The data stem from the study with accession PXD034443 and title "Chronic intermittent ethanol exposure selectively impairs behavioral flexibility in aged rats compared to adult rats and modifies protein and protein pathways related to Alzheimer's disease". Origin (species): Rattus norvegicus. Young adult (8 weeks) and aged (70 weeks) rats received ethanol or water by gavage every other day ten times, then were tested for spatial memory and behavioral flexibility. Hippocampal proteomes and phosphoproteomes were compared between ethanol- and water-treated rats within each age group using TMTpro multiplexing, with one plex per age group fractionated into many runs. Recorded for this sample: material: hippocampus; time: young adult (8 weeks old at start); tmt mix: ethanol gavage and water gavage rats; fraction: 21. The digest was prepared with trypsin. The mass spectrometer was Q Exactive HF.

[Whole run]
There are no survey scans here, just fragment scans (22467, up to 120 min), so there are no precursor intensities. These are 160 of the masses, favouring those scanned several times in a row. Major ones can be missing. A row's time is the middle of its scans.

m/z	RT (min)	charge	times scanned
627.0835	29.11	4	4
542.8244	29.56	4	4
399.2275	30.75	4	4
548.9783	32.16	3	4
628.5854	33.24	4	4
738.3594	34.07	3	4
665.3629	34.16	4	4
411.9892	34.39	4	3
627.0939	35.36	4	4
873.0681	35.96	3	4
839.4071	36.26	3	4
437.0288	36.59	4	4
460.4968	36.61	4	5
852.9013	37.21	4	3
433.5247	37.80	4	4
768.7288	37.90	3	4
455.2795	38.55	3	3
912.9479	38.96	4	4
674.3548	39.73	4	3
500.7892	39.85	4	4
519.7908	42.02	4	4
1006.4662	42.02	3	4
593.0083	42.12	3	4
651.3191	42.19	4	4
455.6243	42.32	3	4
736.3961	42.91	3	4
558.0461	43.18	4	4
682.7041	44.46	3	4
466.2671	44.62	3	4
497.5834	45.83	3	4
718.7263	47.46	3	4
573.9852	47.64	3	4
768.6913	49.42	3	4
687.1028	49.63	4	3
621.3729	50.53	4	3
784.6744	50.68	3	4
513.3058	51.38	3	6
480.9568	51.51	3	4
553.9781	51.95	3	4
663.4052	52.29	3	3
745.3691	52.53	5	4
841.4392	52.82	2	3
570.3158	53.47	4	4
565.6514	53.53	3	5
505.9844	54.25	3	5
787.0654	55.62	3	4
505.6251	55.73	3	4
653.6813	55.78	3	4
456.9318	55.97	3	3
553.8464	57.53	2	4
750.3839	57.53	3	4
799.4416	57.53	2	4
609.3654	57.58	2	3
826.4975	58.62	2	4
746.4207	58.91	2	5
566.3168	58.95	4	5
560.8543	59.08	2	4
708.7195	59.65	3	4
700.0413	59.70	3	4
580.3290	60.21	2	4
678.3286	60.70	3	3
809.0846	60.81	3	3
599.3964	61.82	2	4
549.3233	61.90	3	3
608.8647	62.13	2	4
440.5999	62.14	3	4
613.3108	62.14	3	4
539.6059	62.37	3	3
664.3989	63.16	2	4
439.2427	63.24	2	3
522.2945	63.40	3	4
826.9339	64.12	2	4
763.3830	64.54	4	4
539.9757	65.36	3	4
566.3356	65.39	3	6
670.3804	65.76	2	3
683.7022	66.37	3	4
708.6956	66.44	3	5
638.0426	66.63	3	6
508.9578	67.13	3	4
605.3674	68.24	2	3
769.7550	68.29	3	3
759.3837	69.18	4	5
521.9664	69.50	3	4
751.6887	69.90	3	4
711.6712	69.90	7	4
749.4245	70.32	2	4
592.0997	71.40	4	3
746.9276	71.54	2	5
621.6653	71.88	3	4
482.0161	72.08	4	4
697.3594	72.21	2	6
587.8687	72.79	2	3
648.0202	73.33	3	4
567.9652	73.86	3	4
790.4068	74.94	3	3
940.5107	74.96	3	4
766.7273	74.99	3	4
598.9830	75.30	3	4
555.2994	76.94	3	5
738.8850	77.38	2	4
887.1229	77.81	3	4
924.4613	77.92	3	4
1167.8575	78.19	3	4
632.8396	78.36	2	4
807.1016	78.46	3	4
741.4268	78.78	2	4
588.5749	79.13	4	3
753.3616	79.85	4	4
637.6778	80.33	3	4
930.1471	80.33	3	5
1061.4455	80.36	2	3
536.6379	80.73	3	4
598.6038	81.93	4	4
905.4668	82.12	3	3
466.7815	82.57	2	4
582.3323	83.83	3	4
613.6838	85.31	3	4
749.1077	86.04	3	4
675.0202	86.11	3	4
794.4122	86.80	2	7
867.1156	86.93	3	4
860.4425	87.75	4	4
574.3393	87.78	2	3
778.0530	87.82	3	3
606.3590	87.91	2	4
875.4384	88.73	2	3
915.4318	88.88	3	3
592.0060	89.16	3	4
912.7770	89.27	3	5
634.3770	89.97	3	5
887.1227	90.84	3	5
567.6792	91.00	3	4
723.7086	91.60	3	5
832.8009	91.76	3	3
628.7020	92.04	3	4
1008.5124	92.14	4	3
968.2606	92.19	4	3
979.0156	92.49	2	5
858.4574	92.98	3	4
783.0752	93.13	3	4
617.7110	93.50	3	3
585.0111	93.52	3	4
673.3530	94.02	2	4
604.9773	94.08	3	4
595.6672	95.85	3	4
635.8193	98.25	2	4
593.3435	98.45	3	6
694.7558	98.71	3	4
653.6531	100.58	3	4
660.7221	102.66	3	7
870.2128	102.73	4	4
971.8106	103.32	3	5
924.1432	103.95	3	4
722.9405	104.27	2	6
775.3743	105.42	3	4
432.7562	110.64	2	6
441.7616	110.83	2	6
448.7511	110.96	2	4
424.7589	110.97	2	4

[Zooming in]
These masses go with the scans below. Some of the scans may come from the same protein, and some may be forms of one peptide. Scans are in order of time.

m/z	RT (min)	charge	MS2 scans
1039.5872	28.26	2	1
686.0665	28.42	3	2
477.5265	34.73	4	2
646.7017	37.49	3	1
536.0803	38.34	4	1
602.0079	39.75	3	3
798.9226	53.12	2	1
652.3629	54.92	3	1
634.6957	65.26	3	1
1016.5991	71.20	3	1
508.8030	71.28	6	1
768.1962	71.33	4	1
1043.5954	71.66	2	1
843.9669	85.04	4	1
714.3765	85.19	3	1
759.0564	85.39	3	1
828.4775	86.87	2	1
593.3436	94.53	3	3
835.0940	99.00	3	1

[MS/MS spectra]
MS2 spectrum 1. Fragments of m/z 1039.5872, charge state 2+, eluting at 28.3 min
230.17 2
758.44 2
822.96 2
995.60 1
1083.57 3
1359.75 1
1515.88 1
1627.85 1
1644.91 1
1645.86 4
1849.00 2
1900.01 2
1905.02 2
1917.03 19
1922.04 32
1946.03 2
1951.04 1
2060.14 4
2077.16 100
Proposed peptides:
1) (+304.21)-EEK(+304.21)PQQQEK(+304.21), carrying a sodium ion in place of a proton (+21.982 Da) at an undetermined site, tentative
Ions assigned: 758.44: y7(2+), 822.96: y8(2+), 995.60: b3, 1083.57: y6, 1515.88: y7, 1627.85: b8, 1644.91: y8

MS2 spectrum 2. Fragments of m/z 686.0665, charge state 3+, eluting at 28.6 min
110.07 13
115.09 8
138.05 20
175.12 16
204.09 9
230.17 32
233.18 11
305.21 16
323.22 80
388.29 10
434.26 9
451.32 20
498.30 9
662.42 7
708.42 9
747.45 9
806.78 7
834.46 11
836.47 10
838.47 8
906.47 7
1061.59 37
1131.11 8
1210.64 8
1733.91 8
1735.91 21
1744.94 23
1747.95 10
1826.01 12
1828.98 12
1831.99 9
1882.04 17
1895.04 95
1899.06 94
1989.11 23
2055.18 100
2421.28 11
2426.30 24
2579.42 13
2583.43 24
Proposed peptides:
1) (+304.21)-EEK(+304.21)PQQQEK(+304.21), fairly confident
Ions assigned: 305.21: intact tag, 434.26: b1, 451.32: y1, 498.30: b3(2+), 708.42: y3, 747.45: y7(2+), 836.47: y4, 1061.59: y6

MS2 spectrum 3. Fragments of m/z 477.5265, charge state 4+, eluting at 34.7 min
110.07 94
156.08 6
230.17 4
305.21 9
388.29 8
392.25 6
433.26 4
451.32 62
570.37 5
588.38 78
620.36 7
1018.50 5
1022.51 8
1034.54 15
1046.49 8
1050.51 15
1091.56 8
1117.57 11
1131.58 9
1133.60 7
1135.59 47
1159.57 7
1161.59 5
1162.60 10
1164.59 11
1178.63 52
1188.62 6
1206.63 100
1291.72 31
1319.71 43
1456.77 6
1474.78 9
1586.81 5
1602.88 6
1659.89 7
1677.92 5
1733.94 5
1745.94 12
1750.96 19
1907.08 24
Proposed peptides:
1) (+304.21)-SLDREETAIHK(+304.21), confident
Ions assigned: 110.07: imm(H), 305.21: intact tag, 392.25: b1, 451.32: y1, 570.37: y2-H2O, 588.38: y2, 620.36: b3, 1034.54: b6, 1117.57: b7-H2O, 1135.59: b7, 1178.63: a8, 1188.62: b8-H2O, 1206.63: b8, 1291.72: a9, 1319.71: b9, 1456.77: b10, 1907.08: prec

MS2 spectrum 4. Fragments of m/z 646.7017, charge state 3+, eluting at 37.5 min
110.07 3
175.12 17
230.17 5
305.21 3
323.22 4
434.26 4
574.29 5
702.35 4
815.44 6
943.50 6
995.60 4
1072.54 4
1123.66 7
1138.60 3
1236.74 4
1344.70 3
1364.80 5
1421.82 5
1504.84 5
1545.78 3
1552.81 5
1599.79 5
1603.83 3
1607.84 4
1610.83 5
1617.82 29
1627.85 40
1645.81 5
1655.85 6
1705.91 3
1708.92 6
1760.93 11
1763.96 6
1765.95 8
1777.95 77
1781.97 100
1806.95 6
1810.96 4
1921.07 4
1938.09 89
Proposed peptides:
1) (+304.21)-EK(+304.21)EQLQGLNDR, confident
Ions assigned: 175.12: y1, 305.21: intact tag, 434.26: b1, 574.29: y5, 702.35: y6, 815.44: y7, 943.50: y8, 995.60: b3, 1072.54: y9, 1123.66: b4, 1236.74: b5, 1364.80: b6, 1421.82: b7, 1504.84: y10, 1938.09: prec

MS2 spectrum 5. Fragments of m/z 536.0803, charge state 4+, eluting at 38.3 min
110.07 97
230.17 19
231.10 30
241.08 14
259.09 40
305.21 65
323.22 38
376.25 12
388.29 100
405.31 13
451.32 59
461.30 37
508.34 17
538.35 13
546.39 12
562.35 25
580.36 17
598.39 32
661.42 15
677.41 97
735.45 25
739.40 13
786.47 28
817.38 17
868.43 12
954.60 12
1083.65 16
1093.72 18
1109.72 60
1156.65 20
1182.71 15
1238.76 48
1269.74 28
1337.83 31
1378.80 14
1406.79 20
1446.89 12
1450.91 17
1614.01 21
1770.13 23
Proposed peptides:
1) EEIK(+304.21)VEK(+304.21)PEK(+304.21), confident
Ions assigned: 231.10: a2, 241.08: b2-H2O, 259.09: b2, 305.21: intact tag, 451.32: y1, 546.39: internal-IK(+304.21), 562.35: y2-H2O, 580.36: y2, 661.42: internal-K(+304.21)VE, 677.41: y3, 786.47: b4-H2O, 1093.72: internal-K(+304.21)VEK(+304.21), 1109.72: y4, 1238.76: y5, 1337.83: y6, 1446.89: b7-H2O, 1770.13: y7

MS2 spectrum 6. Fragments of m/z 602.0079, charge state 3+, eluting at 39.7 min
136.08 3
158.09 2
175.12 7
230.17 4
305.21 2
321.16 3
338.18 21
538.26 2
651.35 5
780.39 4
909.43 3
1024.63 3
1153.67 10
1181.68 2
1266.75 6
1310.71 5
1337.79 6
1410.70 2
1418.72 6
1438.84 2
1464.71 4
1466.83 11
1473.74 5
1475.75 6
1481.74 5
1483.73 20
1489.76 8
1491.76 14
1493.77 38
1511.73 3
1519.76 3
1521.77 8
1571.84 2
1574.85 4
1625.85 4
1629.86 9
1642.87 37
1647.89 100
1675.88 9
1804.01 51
Proposed peptides:
1) (+304.21)-SAK(+304.21)EEIAEYR, confident
Ions assigned: 136.08: imm(Y), 158.09: y1-NH3, 175.12: y1, 305.21: intact tag, 321.16: y2-NH3, 338.18: y2, 538.26: y4, 651.35: y5, 780.39: y6, 909.43: y7, 1024.63: b4, 1153.67: b5, 1266.75: b6, 1337.79: b7, 1438.84: a8, 1466.83: b8, 1804.01: prec

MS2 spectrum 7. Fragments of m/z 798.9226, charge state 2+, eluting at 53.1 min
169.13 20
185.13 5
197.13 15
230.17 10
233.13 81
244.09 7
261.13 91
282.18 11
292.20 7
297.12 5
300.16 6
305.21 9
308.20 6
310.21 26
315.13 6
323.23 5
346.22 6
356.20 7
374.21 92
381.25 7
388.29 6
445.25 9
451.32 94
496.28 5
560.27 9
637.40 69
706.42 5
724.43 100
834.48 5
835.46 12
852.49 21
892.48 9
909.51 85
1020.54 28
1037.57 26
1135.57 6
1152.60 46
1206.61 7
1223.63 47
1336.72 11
Proposed peptides:
1) M(+15.99)LLADQGQSWK(+304.21), confident
Ions assigned: 185.13: internal-LA, 197.13: b2-CH4SO, 233.13: a2, 244.09: internal-DQ, 261.13: b2, 300.16: internal-LAD, 305.21: intact tag, 310.21: b3-CH4SO, 315.13: internal-ADQ, 346.22: a3, 356.20: b3-H2O, 374.21: b3, 381.25: b4-CH4SO, 445.25: b4, 451.32: y1, 496.28: b5-CH4SO, 560.27: b5, 637.40: y2, 706.42: y3-H2O, 724.43: y3, 834.48: y4-H2O, 835.46: y4-NH3, 852.49: y4, 892.48: y5-NH3, 909.51: y5, 1020.54: y6-NH3, 1037.57: y6, 1135.57: y7-NH3, 1152.60: y7, 1206.61: y8-NH3, 1223.63: y8, 1336.72: y9

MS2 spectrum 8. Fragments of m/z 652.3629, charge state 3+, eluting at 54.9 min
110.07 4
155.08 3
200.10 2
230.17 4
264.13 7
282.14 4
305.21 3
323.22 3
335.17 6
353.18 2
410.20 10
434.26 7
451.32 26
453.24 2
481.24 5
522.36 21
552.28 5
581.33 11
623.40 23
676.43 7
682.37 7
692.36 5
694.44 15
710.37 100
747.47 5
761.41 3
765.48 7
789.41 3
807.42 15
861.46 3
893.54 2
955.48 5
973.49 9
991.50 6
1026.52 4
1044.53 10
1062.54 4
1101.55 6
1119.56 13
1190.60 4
Proposed peptides:
1) (+304.21)-EFEPPSAGAAATAK(+304.21), confident
Ions assigned: 200.10: internal-AGA, 264.13: internal-PPS-H2O, 282.14: internal-PPS, 305.21: intact tag, 353.18: internal-PPSA, 410.20: internal-PPSAG, 434.26: b1, 451.32: y1, 481.24: internal-PPSAGA, 522.36: y2, 581.33: b2, 623.40: y3, 676.43: y4-H2O, 682.37: a3, 692.36: b3-H2O, 694.44: y4, 710.37: b3, 747.47: y5-H2O, 761.41: y13(2+), 765.48: y5, 789.41: b4-H2O, 807.42: b4, 893.54: y7, 973.49: b6-H2O, 991.50: b6, 1044.53: b7-H2O, 1062.54: b7, 1101.55: b8-H2O, 1119.56: b8, 1190.60: b9

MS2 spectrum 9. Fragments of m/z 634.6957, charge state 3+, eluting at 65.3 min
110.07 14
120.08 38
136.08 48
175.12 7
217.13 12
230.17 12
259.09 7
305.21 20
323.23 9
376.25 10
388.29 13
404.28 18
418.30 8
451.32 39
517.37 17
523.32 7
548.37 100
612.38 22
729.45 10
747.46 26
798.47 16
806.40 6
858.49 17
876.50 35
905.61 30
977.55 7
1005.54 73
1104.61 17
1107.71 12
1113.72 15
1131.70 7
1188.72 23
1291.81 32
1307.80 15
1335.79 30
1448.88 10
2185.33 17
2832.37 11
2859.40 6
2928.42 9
Proposed peptides:
1) (+304.21)-VLETEEVYSPK(+304.21), confident
Ions assigned: 136.08: imm(Y), 259.09: internal-EE, 305.21: intact tag, 404.28: b1, 451.32: y1, 517.37: b2, 548.37: y2, 729.45: b4-H2O, 747.46: b4, 798.47: y4, 858.49: b5-H2O, 876.50: b5, 977.55: a6, 1005.54: b6, 1104.61: b7

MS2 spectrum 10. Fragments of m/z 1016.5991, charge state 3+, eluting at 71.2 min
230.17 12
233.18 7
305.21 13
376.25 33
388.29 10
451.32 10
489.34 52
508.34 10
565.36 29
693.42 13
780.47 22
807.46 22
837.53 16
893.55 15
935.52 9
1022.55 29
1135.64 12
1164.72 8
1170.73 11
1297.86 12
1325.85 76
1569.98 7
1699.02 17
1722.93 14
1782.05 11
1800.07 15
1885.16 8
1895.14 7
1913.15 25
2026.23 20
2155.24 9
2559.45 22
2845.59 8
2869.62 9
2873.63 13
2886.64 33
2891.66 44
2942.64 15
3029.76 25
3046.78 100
Proposed peptides:
1) (+304.21)-ALPGHLK(+304.21)PFETLLSQNQGGK(+304.21), confident
Ions assigned: 305.21: intact tag, 376.25: b1, 451.32: y1, 489.34: b2, 508.34: y2, 565.36: y3, 693.42: y4, 780.47: b5, 807.46: y5, 837.53: internal-PGHLK(+304.21), 893.55: b6, 935.52: y6, 1022.55: y7, 1135.64: y8, 1297.86: a7, 1325.85: b7, 1569.98: b9, 1699.02: b10, 1722.93: y13, 1782.05: b11-H2O, 1800.07: b11, 1885.16: a12, 1895.14: b12-H2O, 1913.15: b12, 2026.23: b13, 2155.24: y14, 2559.45: y18

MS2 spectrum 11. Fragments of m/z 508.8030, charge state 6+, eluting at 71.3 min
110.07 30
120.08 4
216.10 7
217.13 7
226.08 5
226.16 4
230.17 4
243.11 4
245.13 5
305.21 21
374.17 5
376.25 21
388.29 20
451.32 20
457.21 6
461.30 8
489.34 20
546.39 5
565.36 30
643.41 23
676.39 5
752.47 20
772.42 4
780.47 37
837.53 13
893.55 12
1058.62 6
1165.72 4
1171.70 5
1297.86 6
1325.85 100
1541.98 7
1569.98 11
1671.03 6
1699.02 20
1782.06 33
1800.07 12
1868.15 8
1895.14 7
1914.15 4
Same neutral mass as scan 10, in a different charge state and at about the same time. Recurring here: that scan's b5, b6, b7, b9, b10, b11, y1 and y3.
Proposed peptides:
1) (+304.21)-ALPGHLK(+304.21)PFETLLSQNQGGK(+304.21), confident
Ions assigned: 110.07: imm(H), 120.08: imm(F), 216.10: internal-SQ, 217.13: internal-PF-CO, 226.16: y1(2+), 243.11: internal-QN, 245.13: internal-PF, 305.21: intact tag, 374.17: internal-PFE, 376.25: b1, 451.32: y1, 489.34: b2, 546.39: internal-LK(+304.21), 565.36: y3, 643.41: b4, 676.39: y4-NH3, 752.47: a5, 780.47: b5, 837.53: internal-PGHLK(+304.21), 893.55: b6, 1297.86: a7, 1325.85: b7, 1541.98: a9, 1569.98: b9, 1671.03: a10, 1699.02: b10, 1782.06: b11-H2O, 1800.07: b11, 1895.14: b12-H2O

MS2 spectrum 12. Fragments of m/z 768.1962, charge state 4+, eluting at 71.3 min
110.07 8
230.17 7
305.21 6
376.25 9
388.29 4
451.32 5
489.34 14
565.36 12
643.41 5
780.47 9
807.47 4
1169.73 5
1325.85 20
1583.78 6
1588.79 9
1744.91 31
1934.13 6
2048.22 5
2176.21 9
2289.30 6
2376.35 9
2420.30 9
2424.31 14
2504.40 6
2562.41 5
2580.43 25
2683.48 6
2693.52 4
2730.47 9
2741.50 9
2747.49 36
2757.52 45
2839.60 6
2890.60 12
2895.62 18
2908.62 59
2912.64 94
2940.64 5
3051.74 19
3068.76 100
Relative to scan 10, this peptide measures about 21.98 Da heavier. The peaks in common include that scan's b1, b2, b5, b7, y1, y3 and y5. Moved by the same mass: that scan's b13 to 2048.22, y13 to 1744.91.
Proposed peptides:
1) (+304.21)-ALPGHLK(+304.21)PFETLLSQNQGGK(+304.21) and a sodium ion in place of a proton (+21.982 Da), position not fixed by the fragments, fairly confident
Ions assigned: 110.07: imm(H), 305.21: intact tag, 376.25: b1, 451.32: y1, 489.34: b2, 565.36: y3, 643.41: b4, 780.47: b5, 807.47: y5, 1325.85: b7, 1744.91: y13, 2048.22: b13, 2562.41: b18

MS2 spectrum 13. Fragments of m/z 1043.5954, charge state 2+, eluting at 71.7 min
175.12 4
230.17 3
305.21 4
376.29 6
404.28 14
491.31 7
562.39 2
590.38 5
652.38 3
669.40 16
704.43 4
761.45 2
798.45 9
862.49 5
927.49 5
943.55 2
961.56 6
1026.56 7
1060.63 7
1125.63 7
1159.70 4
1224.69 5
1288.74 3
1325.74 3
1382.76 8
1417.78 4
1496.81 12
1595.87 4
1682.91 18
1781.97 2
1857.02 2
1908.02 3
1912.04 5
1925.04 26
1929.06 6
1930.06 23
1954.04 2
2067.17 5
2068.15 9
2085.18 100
Proposed peptides:
1) (+304.21)-VSVNGTVVVEEPVGQLR, confident
Ions assigned: 175.12: y1, 305.21: intact tag, 376.29: a1, 404.28: b1, 491.31: b2, 562.39: a3, 590.38: b3, 652.38: y6-NH3, 669.40: y6, 704.43: b4, 761.45: b5, 798.45: y7, 862.49: b6, 927.49: y8, 943.55: b7-H2O, 961.56: b7, 1026.56: y9, 1060.63: b8, 1125.63: y10, 1159.70: b9, 1224.69: y11, 1288.74: b10, 1325.74: y12, 1382.76: y13, 1417.78: b11, 1496.81: y14, 1595.87: y15, 1682.91: y16, 1781.97: b15-NH3

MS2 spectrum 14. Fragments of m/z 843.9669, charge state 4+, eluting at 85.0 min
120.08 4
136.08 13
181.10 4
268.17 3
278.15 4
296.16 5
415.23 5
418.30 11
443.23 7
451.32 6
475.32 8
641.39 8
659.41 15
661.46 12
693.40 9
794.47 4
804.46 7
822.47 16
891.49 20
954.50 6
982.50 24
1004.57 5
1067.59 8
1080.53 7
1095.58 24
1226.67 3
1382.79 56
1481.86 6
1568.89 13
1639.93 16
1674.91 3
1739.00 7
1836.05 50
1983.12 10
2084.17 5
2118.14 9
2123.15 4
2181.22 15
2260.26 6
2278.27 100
Proposed peptides:
1) (+304.21)-IGPSYC(+57.02)LPPTFPVASVPC(+57.02)K(+304.21)PGGPIPR, confident
Ions assigned: 120.08: imm(F), 136.08: imm(Y), 268.17: internal-PVA, 278.15: internal-PPT-H2O, 296.16: internal-PPT, 415.23: internal-FPVA, 418.30: b1, 443.23: internal-PPTF, 475.32: b2, 641.39: b4-H2O, 659.41: b4, 693.40: y7, 794.47: a5, 804.46: b5-H2O, 822.47: b5, 954.50: a6, 982.50: b6, 1067.59: a7, 1095.58: b7, 1382.79: y10, 1481.86: y11, 1568.89: y12, 1639.93: y13, 1739.00: y14, 1836.05: y15, 1983.12: y16, 2084.17: y17, 2181.22: y18, 2260.26: y19-H2O, 2278.27: y19

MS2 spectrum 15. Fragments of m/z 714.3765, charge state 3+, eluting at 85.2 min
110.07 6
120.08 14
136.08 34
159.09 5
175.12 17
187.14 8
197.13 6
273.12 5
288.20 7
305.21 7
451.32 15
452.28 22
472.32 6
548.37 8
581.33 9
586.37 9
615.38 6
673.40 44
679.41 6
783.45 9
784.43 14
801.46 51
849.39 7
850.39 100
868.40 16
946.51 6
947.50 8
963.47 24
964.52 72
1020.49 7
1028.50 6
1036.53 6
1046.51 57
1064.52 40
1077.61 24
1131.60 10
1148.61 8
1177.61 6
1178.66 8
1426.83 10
Proposed peptides:
1) (+304.21)-FEDGD(-18.01)LTLYQSNAILR, tentative
2) (+304.21)-FED(-18.01)GDLTLYQSNAILR, tentative
Ions assigned (best match): 120.08: imm(F), 136.08: imm(Y), 175.12: y1, 273.12: internal-SNA, 288.20: y2, 305.21: intact tag, 452.28: b1, 472.32: y4, 581.33: b2, 586.37: y5, 673.40: y6, 783.45: y7-H2O, 784.43: y7-NH3, 801.46: y7, 850.39: b5, 946.51: y8-H2O, 947.50: y8-NH3, 963.47: b6, 964.52: y8, 1036.53: a7, 1046.51: b7-H2O, 1064.52: b7, 1077.61: y9, 1177.61: b8, 1178.66: y10

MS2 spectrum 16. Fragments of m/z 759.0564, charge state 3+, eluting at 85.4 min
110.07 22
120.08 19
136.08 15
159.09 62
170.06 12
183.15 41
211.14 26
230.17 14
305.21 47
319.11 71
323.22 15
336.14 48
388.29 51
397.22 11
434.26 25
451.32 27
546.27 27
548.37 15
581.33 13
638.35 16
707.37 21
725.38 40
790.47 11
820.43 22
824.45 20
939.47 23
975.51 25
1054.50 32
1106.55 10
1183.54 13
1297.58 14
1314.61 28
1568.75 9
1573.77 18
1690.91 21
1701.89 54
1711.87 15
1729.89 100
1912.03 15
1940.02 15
Proposed peptides:
1) (+304.21)-EFGSVDDENK(+304.21)PIWM, confident
Ions assigned: 120.08: imm(F), 159.09: imm(W), 183.15: internal-PI-CO, 211.14: internal-PI, 305.21: intact tag, 336.14: y2, 397.22: internal-PIW, 434.26: b1, 546.27: y4, 581.33: b2, 638.35: b3, 707.37: b4-H2O, 725.38: b4, 824.45: b5, 939.47: b6, 1054.50: b7, 1183.54: b8, 1297.58: b9, 1701.89: a10, 1711.87: b10-H2O, 1729.89: b10, 1912.03: a12, 1940.02: b12

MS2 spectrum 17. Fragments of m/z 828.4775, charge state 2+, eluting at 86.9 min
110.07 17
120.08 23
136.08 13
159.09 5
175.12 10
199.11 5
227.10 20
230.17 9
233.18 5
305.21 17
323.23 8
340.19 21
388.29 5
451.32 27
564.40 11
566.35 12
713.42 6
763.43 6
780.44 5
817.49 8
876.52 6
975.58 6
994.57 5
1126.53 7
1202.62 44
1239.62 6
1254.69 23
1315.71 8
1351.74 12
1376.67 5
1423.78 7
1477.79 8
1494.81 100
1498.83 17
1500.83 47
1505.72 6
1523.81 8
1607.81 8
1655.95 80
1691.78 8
Proposed peptides:
1) (+304.21)-PPYTIVYFPVR, confident
Ions assigned: 120.08: imm(F), 136.08: imm(Y), 175.12: y1, 305.21: intact tag, 763.43: b4, 780.44: y6, 876.52: b5, 975.58: b6, 994.57: y8, 1254.69: y10, 1655.95: prec

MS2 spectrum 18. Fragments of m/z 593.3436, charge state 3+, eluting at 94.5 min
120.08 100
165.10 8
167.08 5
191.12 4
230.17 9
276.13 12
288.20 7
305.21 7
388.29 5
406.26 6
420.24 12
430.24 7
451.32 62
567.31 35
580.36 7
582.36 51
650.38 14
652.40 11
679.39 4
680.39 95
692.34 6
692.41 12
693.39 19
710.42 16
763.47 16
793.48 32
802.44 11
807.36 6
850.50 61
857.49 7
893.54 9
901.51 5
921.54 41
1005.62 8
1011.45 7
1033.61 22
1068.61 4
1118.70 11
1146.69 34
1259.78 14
Proposed peptides:
1) (+304.21)-DFLLGAFQMK(+304.21), confident
Ions assigned: 120.08: imm(F), 276.13: internal-FQ, 305.21: intact tag, 420.24: b1, 451.32: y1, 567.31: b2, 582.36: y2, 652.40: a3, 680.39: b3, 692.41: y3-H2O, 693.39: y3-NH3, 710.42: y3, 793.48: b4, 850.50: b5, 857.49: y4, 893.54: a6, 921.54: b6, 1068.61: b7

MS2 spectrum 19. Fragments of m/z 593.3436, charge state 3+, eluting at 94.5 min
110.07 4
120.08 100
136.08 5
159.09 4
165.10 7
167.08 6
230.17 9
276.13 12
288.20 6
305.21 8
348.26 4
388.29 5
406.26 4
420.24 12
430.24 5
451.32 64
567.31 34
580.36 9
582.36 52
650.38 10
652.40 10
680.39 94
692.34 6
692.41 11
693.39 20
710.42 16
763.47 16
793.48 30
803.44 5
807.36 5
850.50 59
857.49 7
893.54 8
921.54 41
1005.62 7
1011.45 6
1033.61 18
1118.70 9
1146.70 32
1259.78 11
Same precursor as scan 18 and at about the same time. Recurring here: that scan's b3, b4, b5, b6, y1, y2, y3 and y4.
Proposed peptides:
1) (+304.21)-DFLLGAFQMK(+304.21), confident
Ions assigned: 120.08: imm(F), 276.13: internal-FQ, 305.21: intact tag, 420.24: b1, 451.32: y1, 567.31: b2, 582.36: y2, 652.40: a3, 680.39: b3, 692.41: y3-H2O, 693.39: y3-NH3, 710.42: y3, 793.48: b4, 850.50: b5, 857.49: y4, 893.54: a6, 921.54: b6

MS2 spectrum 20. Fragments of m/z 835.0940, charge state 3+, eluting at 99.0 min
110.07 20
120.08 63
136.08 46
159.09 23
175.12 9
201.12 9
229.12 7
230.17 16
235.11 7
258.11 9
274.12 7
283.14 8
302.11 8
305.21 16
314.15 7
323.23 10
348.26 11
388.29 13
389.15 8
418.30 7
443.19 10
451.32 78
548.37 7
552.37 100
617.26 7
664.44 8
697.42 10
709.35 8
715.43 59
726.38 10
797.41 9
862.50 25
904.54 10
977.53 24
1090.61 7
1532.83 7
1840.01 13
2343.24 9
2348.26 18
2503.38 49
Proposed peptides:
1) ANQELGLALDSWDLDFYTK(+304.21), confident
Ions assigned: 120.08: imm(F), 136.08: imm(Y), 159.09: imm(W), 201.12: internal-LD-CO, 229.12: internal-LD, 274.12: internal-SW, 302.11: internal-WD, 305.21: intact tag, 314.15: b3, 389.15: internal-DSW, 443.19: b4, 451.32: y1, 552.37: y2, 697.42: y3-H2O, 709.35: b7-NH3, 715.43: y3, 726.38: b7, 797.41: b8, 862.50: y4, 977.53: y5, 1090.61: y6

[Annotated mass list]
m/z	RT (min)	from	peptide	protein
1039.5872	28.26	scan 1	(+304.21)-EEK(+304.21)PQQQEK(+304.21) with a sodium ion in place of a proton (+21.982 Da) (unlocalised) (only a guess)	Nefm, if the peptide is right
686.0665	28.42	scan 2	(+304.21)-EEK(+304.21)PQQQEK(+304.21)	Nefm
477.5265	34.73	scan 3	(+304.21)-SLDREETAIHK(+304.21)	Pcdh9
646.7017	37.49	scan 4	(+304.21)-EK(+304.21)EQLQGLNDR	Nefm (or a close relative)
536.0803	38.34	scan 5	EEIK(+304.21)VEK(+304.21)PEK(+304.21)	Nefm
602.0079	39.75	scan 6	(+304.21)-SAK(+304.21)EEIAEYR	Nefm
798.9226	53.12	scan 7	M(+15.99)LLADQGQSWK(+304.21)	Gstp1
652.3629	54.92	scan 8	(+304.21)-EFEPPSAGAAATAK(+304.21)	Lnpk
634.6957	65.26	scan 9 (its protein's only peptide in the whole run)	(+304.21)-VLETEEVYSPK(+304.21)	Grk5 (rests on one peptide)
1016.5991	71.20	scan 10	(+304.21)-ALPGHLK(+304.21)PFETLLSQNQGGK(+304.21)	Gstp1
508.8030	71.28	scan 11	(+304.21)-ALPGHLK(+304.21)PFETLLSQNQGGK(+304.21)	Gstp1
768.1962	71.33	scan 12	(+304.21)-ALPGHLK(+304.21)PFETLLSQNQGGK(+304.21), carrying a sodium ion in place of a proton (+21.982 Da) at an undetermined site	Gstp1
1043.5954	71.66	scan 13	(+304.21)-VSVNGTVVVEEPVGQLR	Pfas
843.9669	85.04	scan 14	(+304.21)-IGPSYC(+57.02)LPPTFPVASVPC(+57.02)K(+304.21)PGGPIPR	Pfas
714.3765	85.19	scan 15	(+304.21)-FEDGD(-18.01)LTLYQSNAILR (site uncertain)	Gstp1
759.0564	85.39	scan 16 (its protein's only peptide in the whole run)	(+304.21)-EFGSVDDENK(+304.21)PIWM	Klc1 (rests on one peptide)
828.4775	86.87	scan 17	(+304.21)-PPYTIVYFPVR	Gstp1
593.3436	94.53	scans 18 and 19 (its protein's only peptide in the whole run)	(+304.21)-DFLLGAFQMK(+304.21)	Ephx2 (rests on one peptide)
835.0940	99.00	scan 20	ANQELGLALDSWDLDFYTK(+304.21)	Pfas

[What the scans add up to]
- Scans 2, 4, 5 and 6: 4 peptides of Neurofilament medium polypeptide (Nefm, P12839). These scans cover residues 100-110, 311-320, 592-601 and 694-702 of its 846 residues. 1 of the peptides could also come from a close relative. Scan 1 may belong here too.
- Scans 7, 10, 11, 12, 15 and 17: 4 peptides of Glutathione S-transferase P (Gstp1, P04906). These scans cover residues 2-12, 20-30, 56-71 and 122-141 of its 210 residues.
- Scans 13, 14 and 20: 3 peptides of Phosphoribosylformylglycinamidine synthase (Pfas, D4AB17). These scans cover residues 187-205, 991-1007 and 1038-1063 of its 1337 residues.